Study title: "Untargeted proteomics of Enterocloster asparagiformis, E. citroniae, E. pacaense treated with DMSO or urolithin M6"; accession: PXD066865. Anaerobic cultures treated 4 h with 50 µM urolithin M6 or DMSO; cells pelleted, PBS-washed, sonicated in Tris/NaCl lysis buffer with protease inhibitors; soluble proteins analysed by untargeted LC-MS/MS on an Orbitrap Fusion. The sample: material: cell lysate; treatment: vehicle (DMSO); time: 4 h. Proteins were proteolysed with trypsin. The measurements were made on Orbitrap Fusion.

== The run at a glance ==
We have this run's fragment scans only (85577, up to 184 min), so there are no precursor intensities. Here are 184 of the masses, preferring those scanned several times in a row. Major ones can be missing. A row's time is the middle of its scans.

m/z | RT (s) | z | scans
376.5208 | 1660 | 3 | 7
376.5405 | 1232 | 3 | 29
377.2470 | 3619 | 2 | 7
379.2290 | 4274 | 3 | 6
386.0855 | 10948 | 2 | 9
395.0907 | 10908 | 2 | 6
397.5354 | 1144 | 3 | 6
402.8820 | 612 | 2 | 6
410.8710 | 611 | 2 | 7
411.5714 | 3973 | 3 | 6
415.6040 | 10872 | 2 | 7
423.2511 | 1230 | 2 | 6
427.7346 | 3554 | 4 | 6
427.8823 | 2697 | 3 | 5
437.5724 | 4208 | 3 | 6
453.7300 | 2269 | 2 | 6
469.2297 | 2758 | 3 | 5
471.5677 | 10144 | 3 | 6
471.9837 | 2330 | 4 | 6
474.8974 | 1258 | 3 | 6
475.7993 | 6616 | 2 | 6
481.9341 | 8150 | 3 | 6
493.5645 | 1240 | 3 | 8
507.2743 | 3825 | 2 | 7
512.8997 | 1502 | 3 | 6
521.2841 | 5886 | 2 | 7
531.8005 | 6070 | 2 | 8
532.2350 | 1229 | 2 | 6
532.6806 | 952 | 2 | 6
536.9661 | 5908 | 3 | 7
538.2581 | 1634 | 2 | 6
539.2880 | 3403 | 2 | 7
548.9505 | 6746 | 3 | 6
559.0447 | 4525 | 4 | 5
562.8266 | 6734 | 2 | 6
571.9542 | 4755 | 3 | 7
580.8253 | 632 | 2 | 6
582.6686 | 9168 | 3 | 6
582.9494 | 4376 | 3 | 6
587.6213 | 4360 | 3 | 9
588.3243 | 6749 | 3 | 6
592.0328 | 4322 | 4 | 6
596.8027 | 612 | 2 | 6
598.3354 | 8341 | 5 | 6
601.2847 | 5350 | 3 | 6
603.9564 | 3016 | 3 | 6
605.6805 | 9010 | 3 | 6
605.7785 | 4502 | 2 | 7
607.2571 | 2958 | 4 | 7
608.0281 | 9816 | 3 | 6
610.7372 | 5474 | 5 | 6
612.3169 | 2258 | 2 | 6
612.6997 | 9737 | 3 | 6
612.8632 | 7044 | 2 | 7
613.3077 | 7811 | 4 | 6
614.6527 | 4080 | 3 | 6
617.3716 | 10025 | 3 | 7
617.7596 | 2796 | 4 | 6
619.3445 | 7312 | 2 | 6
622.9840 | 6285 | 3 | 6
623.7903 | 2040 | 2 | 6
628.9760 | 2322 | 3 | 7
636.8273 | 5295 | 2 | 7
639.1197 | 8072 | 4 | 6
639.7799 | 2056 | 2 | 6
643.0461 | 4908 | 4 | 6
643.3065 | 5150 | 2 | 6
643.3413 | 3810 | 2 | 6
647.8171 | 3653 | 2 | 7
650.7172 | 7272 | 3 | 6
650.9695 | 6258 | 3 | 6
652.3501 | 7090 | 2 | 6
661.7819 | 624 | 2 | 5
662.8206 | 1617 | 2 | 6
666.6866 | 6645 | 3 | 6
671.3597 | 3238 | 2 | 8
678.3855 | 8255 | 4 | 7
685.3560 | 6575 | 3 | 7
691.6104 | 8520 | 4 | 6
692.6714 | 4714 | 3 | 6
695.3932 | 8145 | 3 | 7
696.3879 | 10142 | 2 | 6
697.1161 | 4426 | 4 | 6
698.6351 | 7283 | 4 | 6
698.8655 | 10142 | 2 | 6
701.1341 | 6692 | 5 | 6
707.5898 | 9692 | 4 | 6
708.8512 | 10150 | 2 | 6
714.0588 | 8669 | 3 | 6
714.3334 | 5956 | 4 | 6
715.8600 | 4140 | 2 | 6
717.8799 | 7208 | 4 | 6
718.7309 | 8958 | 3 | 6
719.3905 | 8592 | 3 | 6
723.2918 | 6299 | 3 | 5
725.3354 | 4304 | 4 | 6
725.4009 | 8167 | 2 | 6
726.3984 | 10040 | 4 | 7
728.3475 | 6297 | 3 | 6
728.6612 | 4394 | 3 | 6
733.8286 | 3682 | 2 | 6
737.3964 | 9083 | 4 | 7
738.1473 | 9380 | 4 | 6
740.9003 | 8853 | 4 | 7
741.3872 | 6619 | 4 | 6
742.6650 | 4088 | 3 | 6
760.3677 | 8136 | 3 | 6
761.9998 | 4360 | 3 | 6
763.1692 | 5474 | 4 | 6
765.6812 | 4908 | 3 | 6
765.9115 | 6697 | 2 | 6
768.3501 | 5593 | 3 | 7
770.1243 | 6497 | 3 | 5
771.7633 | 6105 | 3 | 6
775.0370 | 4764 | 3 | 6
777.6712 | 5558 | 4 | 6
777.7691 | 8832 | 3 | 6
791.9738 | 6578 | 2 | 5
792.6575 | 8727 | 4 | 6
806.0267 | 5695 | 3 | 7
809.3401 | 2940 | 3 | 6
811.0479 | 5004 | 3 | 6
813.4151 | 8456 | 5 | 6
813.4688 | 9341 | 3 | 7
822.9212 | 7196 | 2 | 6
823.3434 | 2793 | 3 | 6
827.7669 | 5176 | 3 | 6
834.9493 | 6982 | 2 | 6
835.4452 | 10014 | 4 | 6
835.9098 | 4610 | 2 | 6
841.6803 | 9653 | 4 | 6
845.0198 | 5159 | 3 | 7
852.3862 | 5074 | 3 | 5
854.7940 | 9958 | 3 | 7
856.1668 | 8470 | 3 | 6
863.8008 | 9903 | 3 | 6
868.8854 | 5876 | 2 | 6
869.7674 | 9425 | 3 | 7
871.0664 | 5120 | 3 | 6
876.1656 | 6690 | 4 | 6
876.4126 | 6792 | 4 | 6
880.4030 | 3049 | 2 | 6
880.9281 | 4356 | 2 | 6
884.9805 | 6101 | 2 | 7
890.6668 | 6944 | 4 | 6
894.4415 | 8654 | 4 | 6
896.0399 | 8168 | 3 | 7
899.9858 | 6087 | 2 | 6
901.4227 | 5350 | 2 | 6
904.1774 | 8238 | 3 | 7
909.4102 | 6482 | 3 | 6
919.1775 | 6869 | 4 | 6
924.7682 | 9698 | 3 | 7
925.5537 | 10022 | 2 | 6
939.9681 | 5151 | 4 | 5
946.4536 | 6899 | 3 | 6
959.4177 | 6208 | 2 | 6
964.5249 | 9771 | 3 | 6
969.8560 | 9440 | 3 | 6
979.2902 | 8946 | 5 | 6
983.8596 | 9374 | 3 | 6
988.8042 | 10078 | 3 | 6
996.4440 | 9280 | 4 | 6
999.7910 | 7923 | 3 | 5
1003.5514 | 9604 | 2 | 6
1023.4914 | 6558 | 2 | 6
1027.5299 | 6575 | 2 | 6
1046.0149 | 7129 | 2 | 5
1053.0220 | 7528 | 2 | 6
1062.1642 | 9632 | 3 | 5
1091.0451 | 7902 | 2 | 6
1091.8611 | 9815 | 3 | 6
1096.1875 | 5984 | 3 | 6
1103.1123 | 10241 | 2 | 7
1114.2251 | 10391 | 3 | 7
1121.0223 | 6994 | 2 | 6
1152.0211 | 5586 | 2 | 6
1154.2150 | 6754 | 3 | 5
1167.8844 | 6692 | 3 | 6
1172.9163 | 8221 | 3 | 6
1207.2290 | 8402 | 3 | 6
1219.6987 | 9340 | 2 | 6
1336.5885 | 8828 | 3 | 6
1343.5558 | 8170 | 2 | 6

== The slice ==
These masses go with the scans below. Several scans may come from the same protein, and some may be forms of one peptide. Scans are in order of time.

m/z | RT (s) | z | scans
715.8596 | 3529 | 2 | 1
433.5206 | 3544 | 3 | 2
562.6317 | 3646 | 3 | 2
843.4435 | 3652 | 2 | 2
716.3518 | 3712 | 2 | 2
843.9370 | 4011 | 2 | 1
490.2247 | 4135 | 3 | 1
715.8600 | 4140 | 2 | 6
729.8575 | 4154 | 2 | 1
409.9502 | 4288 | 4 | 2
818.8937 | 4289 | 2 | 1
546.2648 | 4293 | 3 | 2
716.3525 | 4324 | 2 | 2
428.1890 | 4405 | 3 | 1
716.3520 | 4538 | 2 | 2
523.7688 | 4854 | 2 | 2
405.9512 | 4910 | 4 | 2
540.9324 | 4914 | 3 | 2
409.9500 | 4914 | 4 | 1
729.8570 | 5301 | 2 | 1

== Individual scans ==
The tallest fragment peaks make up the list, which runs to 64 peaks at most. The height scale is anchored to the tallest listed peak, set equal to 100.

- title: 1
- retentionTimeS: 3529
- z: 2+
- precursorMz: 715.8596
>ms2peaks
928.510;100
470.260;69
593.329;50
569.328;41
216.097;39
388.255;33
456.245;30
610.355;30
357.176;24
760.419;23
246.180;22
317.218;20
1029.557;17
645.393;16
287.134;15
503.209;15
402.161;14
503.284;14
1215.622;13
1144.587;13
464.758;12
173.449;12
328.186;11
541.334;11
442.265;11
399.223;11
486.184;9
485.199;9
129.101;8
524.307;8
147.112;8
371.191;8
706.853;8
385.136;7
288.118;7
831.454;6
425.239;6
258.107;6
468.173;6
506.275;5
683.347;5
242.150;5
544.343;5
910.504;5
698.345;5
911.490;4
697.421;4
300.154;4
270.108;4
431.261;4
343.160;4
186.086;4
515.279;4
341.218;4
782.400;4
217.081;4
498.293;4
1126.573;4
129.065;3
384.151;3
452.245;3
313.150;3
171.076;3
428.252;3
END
Best match: TNADTPADTLNAVK
Conf.: secure, 99%
Source protein: Pyruvate, phosphate dikinase (ppdK, A0A3E2VQK9, Enterocloster citroniae)
Marked peaks: y1 147.112, y2 246.180, y3 317.218, y4 431.261, y5 544.343, y6 645.393, y7 760.419, y8 831.454, y9 928.510, y9(2+) 464.758, y10 1029.557, y10(2+) 515.279, y11 1144.587, y12 1215.622, b2 216.097, b3 287.134, b4 402.161, b5 503.209, y1-H2O 129.101, y9-H2O 910.504, y9-NH3 911.490, y9-NH3(2+) 456.245, y10-H2O(2+) 506.275, y11-H2O 1126.573, b3-NH3 270.108, b4-H2O 384.151, b4-NH3 385.136, b5-H2O 485.199, b5-NH3 486.184, precursor-H2O(2+) 706.853, internal NA 186.086, internal DT 217.081, internal ADT 288.118

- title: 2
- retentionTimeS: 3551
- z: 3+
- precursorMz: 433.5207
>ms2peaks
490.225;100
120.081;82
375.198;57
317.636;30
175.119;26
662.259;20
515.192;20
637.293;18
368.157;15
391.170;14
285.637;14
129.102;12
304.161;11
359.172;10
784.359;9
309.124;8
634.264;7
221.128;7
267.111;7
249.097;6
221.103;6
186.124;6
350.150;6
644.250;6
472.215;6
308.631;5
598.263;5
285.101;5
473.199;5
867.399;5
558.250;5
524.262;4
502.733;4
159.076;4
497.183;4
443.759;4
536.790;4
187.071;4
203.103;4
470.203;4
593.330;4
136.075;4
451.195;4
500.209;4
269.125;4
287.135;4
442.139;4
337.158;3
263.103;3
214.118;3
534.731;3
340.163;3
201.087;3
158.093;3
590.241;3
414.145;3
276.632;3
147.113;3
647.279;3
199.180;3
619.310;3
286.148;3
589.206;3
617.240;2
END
Best match: TEHM[+15.9949]FFDAER
Conf.: secure, 99%
Source protein: Pyruvate, phosphate dikinase (ppdK, A0A3E2VQK9, Enterocloster citroniae)
Marked peaks: y1 175.119, y2 304.161, y3 375.198, y4 490.225, y5 637.293, y6 784.359, y8(2+) 534.731, b3 368.157, b4 515.192, b5 662.259, y1-NH3 158.093, y2-H2O 286.148, y2-NH3 287.135, y4-H2O 472.215, y4-NH3 473.199, y7-CH4SO 867.399, y8-CH4SO(2+) 502.733, y9-H2O(2+) 590.241, b4-CH4SO 451.195, b4-H2O 497.183, b4-H2O(2+) 249.097, b5-CH4SO 598.263, b5-H2O 644.250, a2 203.103, a3 340.163, a5 634.264, internal DA-CO 159.076, internal DA 187.071, internal AE 201.087, internal FD 263.103, internal EH 267.111, internal HM[+15.9949] 285.101, internal EHM[+15.9949] 414.145, F immonium 120.081

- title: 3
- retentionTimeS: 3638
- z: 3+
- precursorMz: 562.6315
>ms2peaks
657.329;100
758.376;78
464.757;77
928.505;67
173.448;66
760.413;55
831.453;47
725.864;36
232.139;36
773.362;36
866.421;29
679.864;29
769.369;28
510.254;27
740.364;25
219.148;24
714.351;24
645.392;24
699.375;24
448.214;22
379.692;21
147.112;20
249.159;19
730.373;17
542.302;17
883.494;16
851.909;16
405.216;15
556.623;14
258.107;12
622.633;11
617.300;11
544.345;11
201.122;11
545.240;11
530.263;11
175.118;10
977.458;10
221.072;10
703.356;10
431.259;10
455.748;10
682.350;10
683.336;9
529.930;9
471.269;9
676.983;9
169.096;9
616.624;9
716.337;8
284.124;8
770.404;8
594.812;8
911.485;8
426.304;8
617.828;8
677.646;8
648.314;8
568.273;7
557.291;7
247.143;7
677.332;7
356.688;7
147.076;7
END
Against scan 1, the neutral mass is about 255.17 Da heavier. The peaks in common include that scan's y1, y4, y5, y6, y7, y8, y9 and y9(2+). Shifted by that mass: scan 1's b2 to 471.269 (b4 here), b3 to 542.302 (b5 here), b4 to 657.329 (b6 here), b5 to 758.376 (b7 here).
Best match: VRTNADTPADTLNAVK
Conf.: secure, 99%
Source protein: Pyruvate, phosphate dikinase (ppdK, A0A3E2VQK9, Enterocloster citroniae)
Marked peaks: y1 147.112, y4 431.259, y5 544.345, y6 645.392, y7 760.413, y8 831.453, y9 928.505, y9(2+) 464.757, b4 471.269, b5 542.302, b6 657.329, b7 758.376, b7(2+) 379.692, y9-NH3 911.485, y9-H2O(2+) 455.748, b7-H2O 740.364, precursor-H2O(3+) 556.623, internal PA 169.096, internal PAD 284.124

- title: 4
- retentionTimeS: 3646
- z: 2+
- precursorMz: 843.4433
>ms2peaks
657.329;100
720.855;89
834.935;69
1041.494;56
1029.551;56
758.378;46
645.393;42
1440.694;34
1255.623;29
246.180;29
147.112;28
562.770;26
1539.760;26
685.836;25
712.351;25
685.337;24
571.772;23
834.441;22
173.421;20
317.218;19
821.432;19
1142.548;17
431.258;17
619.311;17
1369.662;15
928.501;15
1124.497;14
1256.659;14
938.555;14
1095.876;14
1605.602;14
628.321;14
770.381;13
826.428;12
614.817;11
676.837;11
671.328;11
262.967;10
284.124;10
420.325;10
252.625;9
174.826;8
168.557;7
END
Same neutral mass as scan 3, in a different charge state and at about the same time. The peaks in common include scan 3's b6, b7, y1, y4, y6 and y9.
Best match: VRTNADTPADTLNAVK
Conf.: secure, 99%
Source protein: Pyruvate, phosphate dikinase (ppdK, A0A3E2VQK9, Enterocloster citroniae)
Marked peaks: y1 147.112, y2 246.180, y3 317.218, y4 431.258, y6 645.393, y9 928.501, y10 1029.551, b6 657.329, b7 758.378, b10 1041.494, b11 1142.548, b11(2+) 571.772, b12 1255.623, b12(2+) 628.321, b13 1369.662, b13(2+) 685.337, b14 1440.694, b14(2+) 720.855, b15 1539.760, b15(2+) 770.381, b11-H2O(2+) 562.770, b12-H2O(2+) 619.311, b14-NH3(2+) 712.351, precursor-H2O(2+) 834.441, precursor-NH3(2+) 834.935, internal PAD 284.124, b13(2+) 13C 685.836

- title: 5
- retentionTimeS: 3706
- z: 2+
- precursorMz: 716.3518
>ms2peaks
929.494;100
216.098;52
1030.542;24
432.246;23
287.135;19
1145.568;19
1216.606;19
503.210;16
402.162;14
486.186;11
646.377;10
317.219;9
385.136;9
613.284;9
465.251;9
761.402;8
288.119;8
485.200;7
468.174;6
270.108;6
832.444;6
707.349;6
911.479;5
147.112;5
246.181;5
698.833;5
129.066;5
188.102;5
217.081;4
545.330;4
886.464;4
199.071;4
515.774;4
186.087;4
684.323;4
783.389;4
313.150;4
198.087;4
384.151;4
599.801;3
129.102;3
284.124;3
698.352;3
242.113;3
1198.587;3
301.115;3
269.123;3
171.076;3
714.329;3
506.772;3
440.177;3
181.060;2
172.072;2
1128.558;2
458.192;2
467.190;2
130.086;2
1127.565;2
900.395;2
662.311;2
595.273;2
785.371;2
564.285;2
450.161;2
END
Relative to scan 1, the neutral mass is about 0.98 Da heavier. The peaks in common include that scan's b2, b3, b4, b5, y1, y2 and y3. Moved by the same mass: scan 1's y4 to 432.246, y5 to 545.330, y6 to 646.377, y7 to 761.402, y8 to 832.444.
Best match: TNADTPADTLN[+0.9840]AVK
Conf.: secure, 99%
Source protein: Pyruvate, phosphate dikinase (ppdK, A0A3E2VQK9, Enterocloster citroniae)
Marked peaks: y1 147.112, y2 246.181, y3 317.219, y4 432.246, y5 545.330, y6 646.377, y7 761.402, y8 832.444, y9 929.494, y9(2+) 465.251, y10 1030.542, y10(2+) 515.774, y11 1145.568, y12 1216.606, b2 216.098, b3 287.135, b4 402.162, b5 503.210, y1-H2O 129.102, y1-NH3 130.086, y9-H2O 911.479, y10-H2O(2+) 506.772, y11-H2O 1127.565, y11-H2O(2+) 564.285, y12-H2O 1198.587, y12-H2O(2+) 599.801, b2-H2O 198.087, b2-NH3 199.071, b3-H2O 269.123, b3-NH3 270.108, b4-H2O 384.151, b4-NH3 385.136, b5-H2O 485.200, b5-NH3 486.186, a2 188.102, precursor-H2O(2+) 707.349, internal NA 186.087, internal DT 217.081, internal PAD 284.124, internal ADT 288.119, internal NAD 301.115, internal PADTLN[+0.9840] 613.284

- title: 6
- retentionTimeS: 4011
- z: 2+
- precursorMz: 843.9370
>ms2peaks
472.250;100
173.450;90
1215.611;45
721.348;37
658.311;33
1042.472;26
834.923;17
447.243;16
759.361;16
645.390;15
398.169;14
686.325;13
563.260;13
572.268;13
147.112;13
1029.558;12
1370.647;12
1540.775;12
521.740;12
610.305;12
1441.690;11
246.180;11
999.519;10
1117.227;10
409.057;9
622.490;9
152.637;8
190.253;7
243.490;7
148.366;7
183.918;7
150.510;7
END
Against scan 3, this peptide measures about 0.99 Da heavier. The peaks in common include scan 3's y1 and y6. Moved by the same mass: that scan's b4 to 472.250, b6 to 658.311, b7 to 759.361.
Best match: VRTN[+0.9840]ADTPADTLNAVK
Conf.: secure, 99%
Source protein: Pyruvate, phosphate dikinase (ppdK, A0A3E2VQK9, Enterocloster citroniae)
Marked peaks: y1 147.112, y2 246.180, y6 645.390, y10 1029.558, y12 1215.611, b4 472.250, b6 658.311, b7 759.361, b10 1042.472, b10(2+) 521.740, b11(2+) 572.268, b13 1370.647, b14 1441.690, b14(2+) 721.348, b15 1540.775, b11-H2O(2+) 563.260, precursor-H2O(2+) 834.923

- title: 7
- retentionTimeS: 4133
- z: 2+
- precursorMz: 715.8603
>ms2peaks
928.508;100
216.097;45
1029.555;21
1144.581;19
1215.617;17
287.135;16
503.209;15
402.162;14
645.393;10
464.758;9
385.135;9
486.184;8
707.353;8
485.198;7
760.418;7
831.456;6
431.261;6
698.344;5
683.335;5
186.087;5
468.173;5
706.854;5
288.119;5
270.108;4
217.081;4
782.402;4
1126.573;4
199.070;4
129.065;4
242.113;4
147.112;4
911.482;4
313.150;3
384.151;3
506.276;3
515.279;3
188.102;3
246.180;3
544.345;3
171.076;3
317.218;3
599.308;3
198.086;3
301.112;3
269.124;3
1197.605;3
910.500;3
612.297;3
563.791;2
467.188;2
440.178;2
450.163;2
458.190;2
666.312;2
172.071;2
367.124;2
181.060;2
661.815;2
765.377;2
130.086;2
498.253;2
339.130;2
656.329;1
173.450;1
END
Same precursor as scan 1, but 10 min later. Recurring here: scan 1's y7, y8, y9, y9(2+), y10, y10(2+), y11 and y12.
Best match: TNADTPADTLNAVK
Conf.: secure, 99%
Source protein: Pyruvate, phosphate dikinase (ppdK, A0A3E2VQK9, Enterocloster citroniae)
Marked peaks: y1 147.112, y2 246.180, y3 317.218, y4 431.261, y5 544.345, y6 645.393, y7 760.418, y8 831.456, y9 928.508, y9(2+) 464.758, y10 1029.555, y10(2+) 515.279, y11 1144.581, y12 1215.617, b2 216.097, b3 287.135, b4 402.162, b5 503.209, y1-NH3 130.086, y9-H2O 910.500, y9-NH3 911.482, y10-H2O(2+) 506.276, y11-H2O 1126.573, y11-H2O(2+) 563.791, y12-H2O 1197.605, y12-H2O(2+) 599.308, y13-H2O(2+) 656.329, b2-H2O 198.086, b2-NH3 199.070, b3-H2O 269.124, b3-NH3 270.108, b4-H2O 384.151, b4-NH3 385.135, b5-H2O 485.198, b5-NH3 486.184, a2 188.102, precursor-H2O(2+) 706.854, internal NA 186.087, internal DT 217.081, internal ADT 288.119, internal NAD 301.112, internal PADTL 498.253, internal PADTLN 612.297, precursor-H2O(2+) 13C 707.353

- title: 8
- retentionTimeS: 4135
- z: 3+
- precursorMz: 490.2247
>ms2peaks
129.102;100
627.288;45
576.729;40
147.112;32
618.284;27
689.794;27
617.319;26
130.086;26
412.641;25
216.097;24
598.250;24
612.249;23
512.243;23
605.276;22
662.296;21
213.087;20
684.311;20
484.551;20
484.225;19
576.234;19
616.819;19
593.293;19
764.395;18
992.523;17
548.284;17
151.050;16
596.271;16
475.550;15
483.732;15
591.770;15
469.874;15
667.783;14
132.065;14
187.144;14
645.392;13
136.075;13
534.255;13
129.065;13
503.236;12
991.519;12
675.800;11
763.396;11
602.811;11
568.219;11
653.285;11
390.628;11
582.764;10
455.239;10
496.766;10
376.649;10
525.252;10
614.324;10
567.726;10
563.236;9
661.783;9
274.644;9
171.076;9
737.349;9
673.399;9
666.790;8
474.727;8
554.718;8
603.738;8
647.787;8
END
Against scan 7, this peptide measures about 37.95 Da heavier. The peaks in common include scan 7's b2, y1 and y6. Moved by the same mass, divided by the ion's charge: scan 7's y9(2+) to 483.732, y10(2+) to 534.255.
Best match: TNADTPADTLNAVK, carrying a calcium ion in place of two protons (+37.947 Da) at an undetermined site
Conf.: probable, 90%
Source protein: Pyruvate, phosphate dikinase (ppdK, A0A3E2VQK9, Enterocloster citroniae)
Marked peaks: y1 147.112, y6 645.392, y9(2+) 483.732, y10(2+) 534.255, y11(2+) 591.770, y12(2+) 627.288, y13(2+) 684.311, b2 216.097, y1-H2O 129.102, y1-NH3 130.086, y9-H2O(2+) 474.727, y10-H2O(2+) 525.252, y11-H2O(2+) 582.764, y12-H2O(2+) 618.284, y13-NH3(2+) 675.800, b7-H2O 653.285, precursor-H2O(3+) 484.225, precursor-NH3(3+) 484.551

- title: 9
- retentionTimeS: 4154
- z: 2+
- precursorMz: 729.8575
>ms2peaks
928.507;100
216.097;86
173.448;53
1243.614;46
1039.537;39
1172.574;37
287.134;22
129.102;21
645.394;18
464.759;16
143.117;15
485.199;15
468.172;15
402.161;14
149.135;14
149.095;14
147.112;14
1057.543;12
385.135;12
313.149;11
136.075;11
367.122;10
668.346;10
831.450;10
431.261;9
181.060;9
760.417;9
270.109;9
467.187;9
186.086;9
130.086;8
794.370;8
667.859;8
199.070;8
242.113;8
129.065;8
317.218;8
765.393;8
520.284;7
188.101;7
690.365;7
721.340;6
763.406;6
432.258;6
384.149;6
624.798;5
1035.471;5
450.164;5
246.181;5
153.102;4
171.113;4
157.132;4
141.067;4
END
Compared with scan 7, the neutral mass is about 27.99 Da heavier. The peaks in common include scan 7's y2, y3, y4, y6, y7, y8, y9 and y9(2+). Moved by the same mass: scan 7's y10 to 1057.543, y11 to 1172.574, y12 to 1243.614.
Best match: TNADT[+27.9949]PADTLNAVK
Conf.: probable, 90%
Source protein: Pyruvate, phosphate dikinase (ppdK, A0A3E2VQK9, Enterocloster citroniae)
Marked peaks: y1 147.112, y2 246.181, y3 317.218, y4 431.261, y6 645.394, y7 760.417, y8 831.450, y9 928.507, y9(2+) 464.759, y10 1057.543, y11 1172.574, y12 1243.614, b2 216.097, b3 287.134, b4 402.161, y1-H2O 129.102, y1-NH3 130.086, y10-H2O 1039.537, b2-NH3 199.070, b3-NH3 270.109, b4-H2O 384.149, b4-NH3 385.135, a2 188.101, precursor-NH3(2+) 721.340, internal AV-CO 143.117, internal AV 171.113, internal NA 186.086

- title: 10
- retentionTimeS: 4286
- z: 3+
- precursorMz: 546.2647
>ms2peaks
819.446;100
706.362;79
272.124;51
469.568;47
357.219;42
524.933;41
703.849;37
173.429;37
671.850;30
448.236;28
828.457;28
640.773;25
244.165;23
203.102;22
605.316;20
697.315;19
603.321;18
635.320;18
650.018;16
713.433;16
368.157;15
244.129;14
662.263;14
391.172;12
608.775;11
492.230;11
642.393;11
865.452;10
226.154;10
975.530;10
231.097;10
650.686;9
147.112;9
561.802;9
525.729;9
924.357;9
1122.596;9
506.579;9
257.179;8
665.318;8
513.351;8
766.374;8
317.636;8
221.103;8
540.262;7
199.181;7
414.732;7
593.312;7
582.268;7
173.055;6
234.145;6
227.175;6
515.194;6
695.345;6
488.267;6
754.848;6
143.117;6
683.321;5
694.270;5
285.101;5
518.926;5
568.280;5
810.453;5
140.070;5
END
Compared with scan 2, this peptide measures about 338.23 Da heavier. The peaks in common include that scan's b3, b4 and b5. Moved by the same mass: that scan's y1 to 513.351 (y4 here), y2 to 642.393 (y5 here), y3 to 713.433 (y6 here), y4 to 828.457 (y7 here), y5 to 975.530 (y8 here).
Best match: TEHM[+15.9949]FFDAERIPK
Conf.: secure, 99%
Source protein: Pyruvate, phosphate dikinase (ppdK, A0A3E2VQK9, Enterocloster citroniae)
Marked peaks: y1 147.112, y2 244.165, y4 513.351, y4(2+) 257.179, y5 642.393, y6 713.433, y6(2+) 357.219, y7 828.457, y7(2+) 414.732, y8 975.530, y8(2+) 488.267, y9 1122.596, y9(2+) 561.802, y10(2+) 635.320, y11(2+) 703.849, y11(3+) 469.568, b2 231.097, b3 368.157, b4 515.194, b5 662.263, b7 924.357, b10(2+) 640.773, b11(2+) 697.315, y2-H2O 226.154, y7-H2O 810.453, y10-CH4SO(2+) 603.321, y11-CH4SO(2+) 671.850, a2 203.102, precursor-CH4SO(3+) 524.933, precursor-H2O(3+) 540.262

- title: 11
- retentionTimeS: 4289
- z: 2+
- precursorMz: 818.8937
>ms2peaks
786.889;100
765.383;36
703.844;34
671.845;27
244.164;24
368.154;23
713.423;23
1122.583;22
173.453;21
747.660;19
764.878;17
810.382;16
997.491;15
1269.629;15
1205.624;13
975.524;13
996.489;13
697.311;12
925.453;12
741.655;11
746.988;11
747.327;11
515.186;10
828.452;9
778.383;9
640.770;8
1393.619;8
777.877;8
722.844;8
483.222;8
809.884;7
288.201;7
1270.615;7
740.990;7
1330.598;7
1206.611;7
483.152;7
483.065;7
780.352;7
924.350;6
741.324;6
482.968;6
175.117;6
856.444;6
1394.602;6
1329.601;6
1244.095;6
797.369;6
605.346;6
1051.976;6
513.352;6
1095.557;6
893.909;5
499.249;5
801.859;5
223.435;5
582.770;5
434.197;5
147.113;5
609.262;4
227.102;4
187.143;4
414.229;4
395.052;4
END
The same neutral mass as scan 10, in a different charge state and at about the same time. Recurring here: scan 10's y1, y2, y4, y6, y7, y8, y9 and y11(2+).
Best match: TEHM[+15.9949]FFDAERIPK
Conf.: secure, 99%
Source protein: Pyruvate, phosphate dikinase (ppdK, A0A3E2VQK9, Enterocloster citroniae)
Marked peaks: y1 147.113, y2 244.164, y4 513.352, y6 713.423, y7 828.452, y8 975.524, y9 1122.583, y10 1269.629, y11(2+) 703.844, b3 368.154, b4 515.186, b7 924.350, b10(2+) 640.770, b11 1393.619, b11(2+) 697.311, y10-CH4SO 1205.624, y11-CH4SO(2+) 671.845, precursor-CH4SO(2+) 786.889, precursor-H2O(2+) 809.884, precursor-NH3(2+) 810.382

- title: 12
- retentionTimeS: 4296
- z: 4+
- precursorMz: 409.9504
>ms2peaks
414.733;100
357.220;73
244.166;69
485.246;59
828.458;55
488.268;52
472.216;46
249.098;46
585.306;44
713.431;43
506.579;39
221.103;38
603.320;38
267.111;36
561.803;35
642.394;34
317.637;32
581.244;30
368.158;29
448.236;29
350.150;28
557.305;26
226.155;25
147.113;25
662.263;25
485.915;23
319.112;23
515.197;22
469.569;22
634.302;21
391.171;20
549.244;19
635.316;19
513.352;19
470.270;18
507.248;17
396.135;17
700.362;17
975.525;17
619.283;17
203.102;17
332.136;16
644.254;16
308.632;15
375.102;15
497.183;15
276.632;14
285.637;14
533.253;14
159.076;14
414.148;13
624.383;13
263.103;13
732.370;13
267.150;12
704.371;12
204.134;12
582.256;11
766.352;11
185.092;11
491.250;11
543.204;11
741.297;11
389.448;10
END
Same neutral mass as scan 10, in a different charge state and at about the same time. Shared peaks include that scan's y6(2+), y7, y7(2+), y8, y8(2+), y9(2+), y10(2+) and y11(3+).
Best match: TEHM[+15.9949]FFDAERIPK
Conf.: secure, 99%
Source protein: Pyruvate, phosphate dikinase (ppdK, A0A3E2VQK9, Enterocloster citroniae)
Marked peaks: y1 147.113, y2 244.166, y4 513.352, y5 642.394, y6 713.431, y6(2+) 357.220, y7 828.458, y7(2+) 414.733, y8 975.525, y8(2+) 488.268, y9(2+) 561.803, y10(2+) 635.316, y11(3+) 469.569, b3 368.158, b4 515.197, b5 662.263, y2-H2O 226.155, y5-H2O 624.383, y10-CH4SO(2+) 603.320, b3-H2O 350.150, b4-H2O 497.183, b4-H2O(2+) 249.098, b5-H2O 644.254, a2 203.102, internal FD 263.103, internal EH 267.111, internal EHM[+15.9949]-H2O 396.135, internal EHM[+15.9949] 414.148, internal AERI 470.270, internal DAER 472.216

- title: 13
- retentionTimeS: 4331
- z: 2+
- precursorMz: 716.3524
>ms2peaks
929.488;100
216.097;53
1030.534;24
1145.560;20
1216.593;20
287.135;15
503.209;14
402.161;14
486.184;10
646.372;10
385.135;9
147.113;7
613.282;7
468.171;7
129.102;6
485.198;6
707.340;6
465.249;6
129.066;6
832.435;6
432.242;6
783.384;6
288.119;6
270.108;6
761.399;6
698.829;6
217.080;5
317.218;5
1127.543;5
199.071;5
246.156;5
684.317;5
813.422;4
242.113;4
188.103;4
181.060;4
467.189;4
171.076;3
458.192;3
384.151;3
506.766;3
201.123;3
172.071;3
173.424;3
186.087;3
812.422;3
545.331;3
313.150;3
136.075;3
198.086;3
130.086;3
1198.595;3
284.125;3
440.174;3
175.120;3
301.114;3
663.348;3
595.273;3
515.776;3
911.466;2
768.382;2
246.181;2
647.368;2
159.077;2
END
The same precursor as scan 5, but 10 min later. Recurring here: scan 5's y7, y8, y9, y9(2+), y10, y10(2+), y11 and y12.
Best match: TNADTPADTLN[+0.9840]AVK
Conf.: secure, 99%
Source protein: Pyruvate, phosphate dikinase (ppdK, A0A3E2VQK9, Enterocloster citroniae)
Marked peaks: y1 147.113, y2 246.181, y3 317.218, y4 432.242, y5 545.331, y6 646.372, y7 761.399, y8 832.435, y9 929.488, y9(2+) 465.249, y10 1030.534, y10(2+) 515.776, y11 1145.560, y12 1216.593, b2 216.097, b3 287.135, b4 402.161, b5 503.209, y1-H2O 129.102, y1-NH3 130.086, y9-H2O 911.466, y10-H2O(2+) 506.766, y11-H2O 1127.543, y12-H2O 1198.595, b2-H2O 198.086, b2-NH3 199.071, b3-NH3 270.108, b4-H2O 384.151, b4-NH3 385.135, b5-H2O 485.198, b5-NH3 486.184, a2 188.103, precursor-H2O(2+) 707.340, internal NA 186.087, internal DT 217.080, internal PAD 284.125, internal ADT 288.119, internal NAD 301.114, internal PADTLN[+0.9840] 613.282

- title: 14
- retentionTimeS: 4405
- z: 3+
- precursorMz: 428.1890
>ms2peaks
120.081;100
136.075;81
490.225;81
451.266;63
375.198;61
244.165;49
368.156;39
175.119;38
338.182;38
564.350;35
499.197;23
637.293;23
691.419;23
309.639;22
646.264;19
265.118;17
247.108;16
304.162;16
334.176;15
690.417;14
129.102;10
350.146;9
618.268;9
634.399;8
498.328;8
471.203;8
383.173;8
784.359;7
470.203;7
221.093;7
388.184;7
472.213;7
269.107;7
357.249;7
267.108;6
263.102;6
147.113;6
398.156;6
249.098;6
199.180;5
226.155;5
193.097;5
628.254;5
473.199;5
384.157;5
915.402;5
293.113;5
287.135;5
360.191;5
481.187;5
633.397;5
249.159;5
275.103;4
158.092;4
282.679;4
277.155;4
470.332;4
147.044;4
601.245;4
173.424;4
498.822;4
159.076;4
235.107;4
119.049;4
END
Relative to scan 2, this peptide measures about 16.00 Da lighter. The peaks in common include scan 2's b3, y1, y2, y3, y4, y5 and y6. Moved by the same mass: scan 2's b4 to 499.197, b5 to 646.264.
Best match: TEHMFFDAER
Conf.: secure, 99%
Source protein: Pyruvate, phosphate dikinase (ppdK, A0A3E2VQK9, Enterocloster citroniae)
Marked peaks: y1 175.119, y2 304.162, y3 375.198, y4 490.225, y5 637.293, y6 784.359, y7 915.402, b3 368.156, b4 499.197, b5 646.264, y1-NH3 158.092, y2-NH3 287.135, y4-H2O 472.213, y4-NH3 473.199, b3-H2O 350.146, b4-H2O 481.187, b5-H2O 628.254, a4 471.203, a5 618.268, internal FD-CO 235.107, internal EH-H2O 249.098, internal FD 263.102, internal EH 267.108, internal HM 269.107, F immonium 120.081
Probable co-eluting peptide: YGYIIPK, 2+, precursor 427.24. Ions: y1 147.113, b2 221.093, y2 244.165, y3 357.249, b3 384.157, y4 470.332, y5 633.397, y6 690.417

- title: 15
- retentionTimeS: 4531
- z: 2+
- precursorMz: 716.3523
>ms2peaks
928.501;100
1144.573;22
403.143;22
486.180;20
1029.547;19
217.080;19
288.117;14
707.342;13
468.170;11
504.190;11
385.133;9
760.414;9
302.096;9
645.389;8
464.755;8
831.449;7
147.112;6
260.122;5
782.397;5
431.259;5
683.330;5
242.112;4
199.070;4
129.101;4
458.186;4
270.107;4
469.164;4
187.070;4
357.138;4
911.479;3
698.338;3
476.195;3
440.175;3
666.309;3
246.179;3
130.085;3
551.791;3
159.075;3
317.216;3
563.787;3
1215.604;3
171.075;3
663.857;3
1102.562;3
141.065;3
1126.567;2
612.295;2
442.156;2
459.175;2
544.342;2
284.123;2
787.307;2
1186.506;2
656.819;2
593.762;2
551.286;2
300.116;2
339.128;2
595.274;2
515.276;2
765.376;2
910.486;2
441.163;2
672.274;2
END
The same precursor as scan 13, but 3 min later. A modification may sit on another residue here, which would move the fragments between the two sites. Shared peaks include scan 13's y1, y2 and y3.
Best match: TN[+0.9840]ADTPADTLNAVK
Conf.: secure, 98%
Source protein: Pyruvate, phosphate dikinase (ppdK, A0A3E2VQK9, Enterocloster citroniae)
Marked peaks: y1 147.112, y2 246.179, y3 317.216, y4 431.259, y5 544.342, y6 645.389, y7 760.414, y8 831.449, y9 928.501, y9(2+) 464.755, y10 1029.547, y10(2+) 515.276, y11 1144.573, y12 1215.604, b2 217.080, b3 288.117, b4 403.143, b5 504.190, b7 672.274, b8 787.307, b12 1186.506, y1-H2O 129.101, y1-NH3 130.085, y9-H2O 910.486, y9-NH3 911.479, y11-H2O 1126.567, y11-H2O(2+) 563.787, y13-H2O(2+) 656.819, b2-H2O 199.070, b3-H2O 270.107, b4-H2O 385.133, b5-H2O 486.180, a3 260.122, a5 476.195, precursor-H2O(2+) 707.342, internal N[+0.9840]A-CO 159.075, internal N[+0.9840]A 187.070, internal PAD 284.123, internal N[+0.9840]AD 302.096, internal PADTLN 612.295

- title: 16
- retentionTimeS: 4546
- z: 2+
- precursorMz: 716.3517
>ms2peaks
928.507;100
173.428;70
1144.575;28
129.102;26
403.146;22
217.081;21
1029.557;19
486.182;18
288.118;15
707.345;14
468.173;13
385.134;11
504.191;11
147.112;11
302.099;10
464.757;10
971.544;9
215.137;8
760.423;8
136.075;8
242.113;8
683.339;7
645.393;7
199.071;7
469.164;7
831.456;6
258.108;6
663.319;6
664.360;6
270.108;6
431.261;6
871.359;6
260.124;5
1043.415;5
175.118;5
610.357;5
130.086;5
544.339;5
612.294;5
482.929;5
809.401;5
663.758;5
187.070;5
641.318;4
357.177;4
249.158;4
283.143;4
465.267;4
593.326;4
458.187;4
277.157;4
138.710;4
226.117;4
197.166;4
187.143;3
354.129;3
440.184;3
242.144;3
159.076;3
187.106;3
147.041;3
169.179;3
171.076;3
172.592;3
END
The same precursor as scan 15 and at about the same time. The peaks in common include scan 15's y5, y6, y7, y8, y9, y9(2+), y10 and y11.
Best match: TN[+0.9840]ADTPADTLNAVK
Conf.: secure, 98%
Source protein: Pyruvate, phosphate dikinase (ppdK, A0A3E2VQK9, Enterocloster citroniae)
Marked peaks: y1 147.112, y4 431.261, y5 544.339, y6 645.393, y7 760.423, y8 831.456, y9 928.507, y9(2+) 464.757, y10 1029.557, y11 1144.575, b2 217.081, b3 288.118, b4 403.146, b5 504.191, y1-H2O 129.102, y1-NH3 130.086, b2-H2O 199.071, b3-H2O 270.108, b4-H2O 385.134, b5-H2O 486.182, a3 260.124, precursor-H2O(2+) 707.345, internal N[+0.9840]A-CO 159.076, internal N[+0.9840]A 187.070, internal TL-CO 187.143, internal TL 215.137, internal N[+0.9840]AD 302.099, internal PADTLN 612.294

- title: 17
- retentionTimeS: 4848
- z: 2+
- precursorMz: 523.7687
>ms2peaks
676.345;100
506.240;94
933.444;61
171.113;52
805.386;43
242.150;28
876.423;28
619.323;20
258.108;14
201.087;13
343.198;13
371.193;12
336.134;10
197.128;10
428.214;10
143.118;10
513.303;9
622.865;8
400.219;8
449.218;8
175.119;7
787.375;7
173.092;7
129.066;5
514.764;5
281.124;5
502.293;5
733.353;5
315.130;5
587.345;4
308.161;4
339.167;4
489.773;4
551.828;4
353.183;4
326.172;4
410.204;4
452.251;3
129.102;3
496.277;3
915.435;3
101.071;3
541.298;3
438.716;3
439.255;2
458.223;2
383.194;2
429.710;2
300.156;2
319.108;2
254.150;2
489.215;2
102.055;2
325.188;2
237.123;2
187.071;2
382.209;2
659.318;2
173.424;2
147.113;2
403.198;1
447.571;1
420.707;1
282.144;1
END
Best match: LGAEGIGLC[+58.0055]R
Conf.: probable, 90%
Source protein: Pyruvate, phosphate dikinase (ppdK, A0A3E2VQK9, Enterocloster citroniae)
Marked peaks: y1 175.119, y2 336.134, y3 449.218, y4 506.240, y5 619.323, y6 676.345, y7 805.386, y7(2+) 403.198, y8 876.423, y8(2+) 438.716, y9 933.444, b2 171.113, b3 242.150, b4 371.193, b5 428.214, b6 541.298, y2-NH3 319.108, y4-NH3 489.215, y6-NH3 659.318, y7-H2O 787.375, y8-H2O(2+) 429.710, y9-H2O 915.435, y9-H2O(2+) 458.223, b4-H2O 353.183, b5-H2O 410.204, a2 143.118, a4 343.198, a5 400.219, a6 513.303, precursor-H2O(2+) 514.764, internal GA-CO 101.071, internal GA 129.066, internal AE-CO 173.092, internal EG 187.071, internal AE 201.087, internal GAE 258.108, internal EGI-H2O 282.144, internal EGI 300.156, internal GAEG 315.130, E immonium 102.055

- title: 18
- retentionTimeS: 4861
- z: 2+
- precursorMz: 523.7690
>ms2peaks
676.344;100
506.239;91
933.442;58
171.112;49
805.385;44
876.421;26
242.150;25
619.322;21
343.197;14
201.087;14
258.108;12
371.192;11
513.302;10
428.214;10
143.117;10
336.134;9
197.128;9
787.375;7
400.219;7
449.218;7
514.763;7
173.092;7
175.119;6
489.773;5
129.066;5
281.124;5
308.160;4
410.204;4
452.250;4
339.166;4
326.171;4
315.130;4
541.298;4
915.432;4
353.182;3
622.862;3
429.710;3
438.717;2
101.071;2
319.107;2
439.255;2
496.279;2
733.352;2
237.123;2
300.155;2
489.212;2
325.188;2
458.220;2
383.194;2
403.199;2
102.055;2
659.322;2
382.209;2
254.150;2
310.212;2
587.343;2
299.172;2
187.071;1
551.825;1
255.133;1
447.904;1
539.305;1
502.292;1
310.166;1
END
The same precursor as scan 17 and at about the same time. The peaks in common include scan 17's y4, y5, y6, y7, y7(2+), y8, y8(2+) and y9.
Best match: LGAEGIGLC[+58.0055]R
Conf.: probable, 90%
Source protein: Pyruvate, phosphate dikinase (ppdK, A0A3E2VQK9, Enterocloster citroniae)
Marked peaks: y1 175.119, y2 336.134, y3 449.218, y4 506.239, y5 619.322, y5(2+) 310.166, y6 676.344, y7 805.385, y7(2+) 403.199, y8 876.421, y8(2+) 438.717, y9 933.442, b2 171.112, b3 242.150, b4 371.192, b5 428.214, b6 541.298, y2-NH3 319.107, y4-NH3 489.212, y6-NH3 659.322, y7-H2O 787.375, y8-H2O(2+) 429.710, y9-H2O 915.432, y9-H2O(2+) 458.220, b4-H2O 353.182, b5-H2O 410.204, a2 143.117, a4 343.197, a5 400.219, a6 513.302, precursor-H2O(2+) 514.763, internal GA-CO 101.071, internal GA 129.066, internal AE-CO 173.092, internal EG 187.071, internal AE 201.087, internal GAE 258.108, internal EGI 300.155, internal GAEG 315.130, E immonium 102.055

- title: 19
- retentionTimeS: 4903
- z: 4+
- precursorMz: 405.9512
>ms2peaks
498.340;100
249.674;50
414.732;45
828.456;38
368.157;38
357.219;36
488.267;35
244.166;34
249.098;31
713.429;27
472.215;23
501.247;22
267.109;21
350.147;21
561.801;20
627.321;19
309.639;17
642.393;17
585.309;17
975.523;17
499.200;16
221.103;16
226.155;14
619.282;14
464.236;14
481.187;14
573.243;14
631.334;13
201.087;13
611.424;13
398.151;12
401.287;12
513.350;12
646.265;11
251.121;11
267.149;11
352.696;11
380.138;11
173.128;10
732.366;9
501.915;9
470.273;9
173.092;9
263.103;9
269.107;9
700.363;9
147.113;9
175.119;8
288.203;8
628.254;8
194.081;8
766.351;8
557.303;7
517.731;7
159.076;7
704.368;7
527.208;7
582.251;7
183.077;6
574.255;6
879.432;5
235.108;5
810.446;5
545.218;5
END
Compared with scan 10, this peptide measures about 16.00 Da lighter. The peaks in common include that scan's y5, y6, y6(2+), y7, y7(2+), y8, y8(2+) and y9(2+). Moved by the same mass, divided by the ion's charge: that scan's b4 to 499.200, b5 to 646.265, y10(2+) to 627.321, y11(3+) to 464.236.
Best match: TEHMFFDAERIPK
Conf.: secure, 99%
Source protein: Pyruvate, phosphate dikinase (ppdK, A0A3E2VQK9, Enterocloster citroniae)
Marked peaks: y1 147.113, y2 244.166, y4 513.350, y5 642.393, y6 713.429, y6(2+) 357.219, y7 828.456, y7(2+) 414.732, y8 975.523, y8(2+) 488.267, y9(2+) 561.801, y10(2+) 627.321, y11(3+) 464.236, b3 368.157, b4 499.200, b5 646.265, y2-H2O 226.155, y7-H2O 810.446, b3-H2O 350.147, b4-H2O 481.187, b5-H2O 628.254, internal AE-CO 173.092, internal AE-H2O 183.077, internal AE 201.087, internal FD-CO 235.108, internal EH-H2O 249.098, internal FD 263.103, internal EH 267.109, internal HM 269.107, internal EHM-H2O 380.138, internal EHM 398.151, internal AERI 470.273, internal DAER 472.215, internal EHMF 545.218

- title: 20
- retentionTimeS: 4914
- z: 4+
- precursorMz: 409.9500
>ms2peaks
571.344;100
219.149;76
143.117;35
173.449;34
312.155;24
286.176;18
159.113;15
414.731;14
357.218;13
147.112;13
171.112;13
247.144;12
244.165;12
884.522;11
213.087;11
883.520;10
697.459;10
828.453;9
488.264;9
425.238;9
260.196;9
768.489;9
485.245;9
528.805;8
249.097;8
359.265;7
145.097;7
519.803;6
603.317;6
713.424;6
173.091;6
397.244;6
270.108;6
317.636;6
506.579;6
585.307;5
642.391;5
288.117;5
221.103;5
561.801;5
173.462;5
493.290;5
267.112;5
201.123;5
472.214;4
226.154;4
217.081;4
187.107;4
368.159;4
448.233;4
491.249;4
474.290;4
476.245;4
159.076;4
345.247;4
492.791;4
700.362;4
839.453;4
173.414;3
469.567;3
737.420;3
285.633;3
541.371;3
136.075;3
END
Same neutral mass as scan 10, in a different charge state, but 10 min later. The peaks in common include that scan's y5, y6, y6(2+), y7, y7(2+), y8(2+), y9(2+) and y11(3+).
Best match: TEHM[+15.9949]FFDAERIPK
Conf.: secure, 99%
Source protein: Pyruvate, phosphate dikinase (ppdK, A0A3E2VQK9, Enterocloster citroniae)
Marked peaks: y1 147.112, y2 244.165, y5 642.391, y6 713.424, y6(2+) 357.218, y7 828.453, y7(2+) 414.731, y8(2+) 488.264, y9(2+) 561.801, y11(3+) 469.567, b3 368.159, y2-H2O 226.154, b2-H2O 213.087, b4-H2O(2+) 249.097

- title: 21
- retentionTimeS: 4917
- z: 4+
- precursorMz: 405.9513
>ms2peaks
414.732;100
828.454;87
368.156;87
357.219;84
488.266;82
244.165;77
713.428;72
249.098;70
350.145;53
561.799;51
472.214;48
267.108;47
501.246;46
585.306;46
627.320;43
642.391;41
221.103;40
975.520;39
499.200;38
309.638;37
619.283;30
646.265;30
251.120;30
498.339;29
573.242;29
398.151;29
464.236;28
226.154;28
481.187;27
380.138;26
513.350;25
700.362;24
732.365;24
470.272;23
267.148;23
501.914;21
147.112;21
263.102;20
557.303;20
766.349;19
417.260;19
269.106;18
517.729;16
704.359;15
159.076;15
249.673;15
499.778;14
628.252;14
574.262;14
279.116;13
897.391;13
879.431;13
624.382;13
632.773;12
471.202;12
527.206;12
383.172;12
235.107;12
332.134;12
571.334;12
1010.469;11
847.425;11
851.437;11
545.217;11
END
Same precursor as scan 19 and at about the same time. Shared peaks include that scan's y6(2+), y7, y7(2+), y8, y8(2+), y9(2+), y10(2+) and y11(3+).
Best match: TEHMFFDAERIPK
Conf.: secure, 99%
Source protein: Pyruvate, phosphate dikinase (ppdK, A0A3E2VQK9, Enterocloster citroniae)
Marked peaks: y1 147.112, y2 244.165, y4 513.350, y5 642.391, y6 713.428, y6(2+) 357.219, y7 828.454, y7(2+) 414.732, y8 975.520, y8(2+) 488.266, y9(2+) 561.799, y10(2+) 627.320, y11(3+) 464.236, b3 368.156, b4 499.200, b5 646.265, b10(2+) 632.773, y2-H2O 226.154, y5-H2O 624.382, b3-H2O 350.145, b4-H2O 481.187, b5-H2O 628.252, a4 471.202, internal FD-CO 235.107, internal EH-H2O 249.098, internal MF-CO 251.120, internal FD 263.102, internal EH 267.108, internal HM 269.106, internal MF 279.116, internal EHM-H2O 380.138, internal EHM 398.151, internal AERI 470.272, internal DAER 472.214, internal EHMF 545.217

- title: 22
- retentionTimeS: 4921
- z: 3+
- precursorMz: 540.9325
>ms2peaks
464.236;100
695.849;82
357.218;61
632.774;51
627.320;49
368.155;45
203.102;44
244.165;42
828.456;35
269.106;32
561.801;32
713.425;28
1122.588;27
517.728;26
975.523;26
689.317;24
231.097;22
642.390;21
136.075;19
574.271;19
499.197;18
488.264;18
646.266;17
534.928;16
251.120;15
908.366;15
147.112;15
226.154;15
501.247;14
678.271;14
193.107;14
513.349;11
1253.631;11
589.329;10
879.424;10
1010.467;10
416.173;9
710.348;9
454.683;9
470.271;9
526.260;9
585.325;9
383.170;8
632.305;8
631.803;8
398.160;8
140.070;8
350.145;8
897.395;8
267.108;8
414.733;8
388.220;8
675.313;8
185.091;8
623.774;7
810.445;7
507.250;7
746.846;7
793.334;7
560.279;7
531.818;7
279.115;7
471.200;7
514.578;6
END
Same neutral mass as scan 19, in a different charge state and at about the same time. The peaks in common include scan 19's y6(2+), y7, y7(2+), y8, y8(2+), y9(2+), y10(2+) and y11(3+).
Best match: TEHMFFDAERIPK
Conf.: secure, 99%
Source protein: Pyruvate, phosphate dikinase (ppdK, A0A3E2VQK9, Enterocloster citroniae)
Marked peaks: y1 147.112, y2 244.165, y4 513.349, y5 642.390, y6 713.425, y6(2+) 357.218, y7 828.456, y7(2+) 414.733, y8 975.523, y8(2+) 488.264, y9 1122.588, y9(2+) 561.801, y10 1253.631, y10(2+) 627.320, y11(2+) 695.849, y11(3+) 464.236, y12(3+) 507.250, b2 231.097, b3 368.155, b4 499.197, b5 646.266, b6 793.334, b7 908.366, b7(2+) 454.683, b10(2+) 632.774, b11(2+) 689.317, y2-H2O 226.154, y7-H2O 810.445, b3-H2O 350.145, b10-H2O(2+) 623.774, a2 203.102, a4 471.200, precursor-H2O(3+) 534.928, internal MF-CO 251.120, internal EH 267.108, internal HM 269.106, internal MF 279.115, internal HMF 416.173, internal AERI 470.271

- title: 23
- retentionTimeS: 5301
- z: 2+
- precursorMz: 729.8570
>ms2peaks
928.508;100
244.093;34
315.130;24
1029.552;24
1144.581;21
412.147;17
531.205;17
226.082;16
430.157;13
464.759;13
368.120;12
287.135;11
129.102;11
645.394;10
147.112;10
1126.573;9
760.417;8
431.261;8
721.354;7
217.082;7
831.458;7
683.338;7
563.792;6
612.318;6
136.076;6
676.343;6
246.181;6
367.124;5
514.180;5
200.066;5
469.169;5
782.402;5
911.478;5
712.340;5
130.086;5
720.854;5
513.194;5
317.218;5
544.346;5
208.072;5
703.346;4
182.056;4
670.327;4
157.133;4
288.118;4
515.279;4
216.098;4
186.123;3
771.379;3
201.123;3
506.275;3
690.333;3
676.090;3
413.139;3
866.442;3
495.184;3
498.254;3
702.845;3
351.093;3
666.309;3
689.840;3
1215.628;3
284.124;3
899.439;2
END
Same precursor as scan 9, but 19 min later. A modification may sit on another residue here, which would move the fragments between the two sites. Shared peaks include scan 9's y2, y3, y4, y6, y7, y8, y9 and y9(2+).
Best match: [+27.9949]-TNADTPADTLNAVK
Conf.: favoured, 80%
Also possible: T[+27.9949]NADTPADTLNAVK, outside chance, 5%
Source protein: Pyruvate, phosphate dikinase (ppdK, A0A3E2VQK9, Enterocloster citroniae)
Marked peaks for the leading candidate: y1 147.112, y2 246.181, y3 317.218, y4 431.261, y5 544.346, y6 645.394, y7 760.417, y8 831.458, y9 928.508, y9(2+) 464.759, y10 1029.552, y10(2+) 515.279, y11 1144.581, y12 1215.628, b2 244.093, b3 315.130, b4 430.157, b5 531.205, y1-H2O 129.102, y1-NH3 130.086, y9-NH3 911.478, y10-H2O(2+) 506.275, y11-H2O 1126.573, y11-H2O(2+) 563.792, b2-H2O 226.082, b4-H2O 412.147, b5-H2O 513.194, b5-NH3 514.180, a2 216.098, a3 287.135, precursor-H2O(2+) 720.854, internal DT 217.082, internal PAD 284.124, internal ADT 288.118, internal PADTL 498.254, precursor-H2O(2+) 13C 721.354

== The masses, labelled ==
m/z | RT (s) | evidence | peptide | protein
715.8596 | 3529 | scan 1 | TNADTPADTLNAVK | ppdK
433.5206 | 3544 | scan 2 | TEHM[+15.9949]FFDAER | ppdK
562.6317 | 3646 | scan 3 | VRTNADTPADTLNAVK | ppdK
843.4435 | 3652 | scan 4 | VRTNADTPADTLNAVK | ppdK
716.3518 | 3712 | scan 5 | TNADTPADTLN[+0.9840]AVK | ppdK
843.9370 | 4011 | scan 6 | VRTN[+0.9840]ADTPADTLNAVK | ppdK
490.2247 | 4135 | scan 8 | TNADTPADTLNAVK and a calcium ion in place of two protons (+37.947 Da), position not fixed by the fragments | ppdK
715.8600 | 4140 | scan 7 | TNADTPADTLNAVK | ppdK
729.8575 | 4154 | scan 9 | TNADT[+27.9949]PADTLNAVK | ppdK
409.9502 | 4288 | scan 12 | TEHM[+15.9949]FFDAERIPK | ppdK
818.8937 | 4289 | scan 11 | TEHM[+15.9949]FFDAERIPK | ppdK
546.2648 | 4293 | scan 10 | TEHM[+15.9949]FFDAERIPK | ppdK
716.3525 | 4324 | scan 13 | TNADTPADTLN[+0.9840]AVK | ppdK
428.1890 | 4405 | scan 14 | TEHMFFDAER | ppdK
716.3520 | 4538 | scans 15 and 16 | TN[+0.9840]ADTPADTLNAVK | ppdK
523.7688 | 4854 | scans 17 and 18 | LGAEGIGLC[+58.0055]R | ppdK
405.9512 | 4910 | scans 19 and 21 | TEHMFFDAERIPK | ppdK
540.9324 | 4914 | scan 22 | TEHMFFDAERIPK | ppdK
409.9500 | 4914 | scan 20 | TEHM[+15.9949]FFDAERIPK | ppdK
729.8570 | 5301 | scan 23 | [+27.9949]-TNADTPADTLNAVK (site uncertain) | ppdK

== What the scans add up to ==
- Scans 1, 2, 3, 4, 5, 6, 7, 8, 9, 10, 11, 12, 13, 14, 15, 16, 17, 18, 19, 20, 21, 22 and 23: 5 peptides of Pyruvate, phosphate dikinase (ppdK, A0A3E2VQK9, Enterocloster citroniae). These scans cover residues 538-576 of its 876 residues.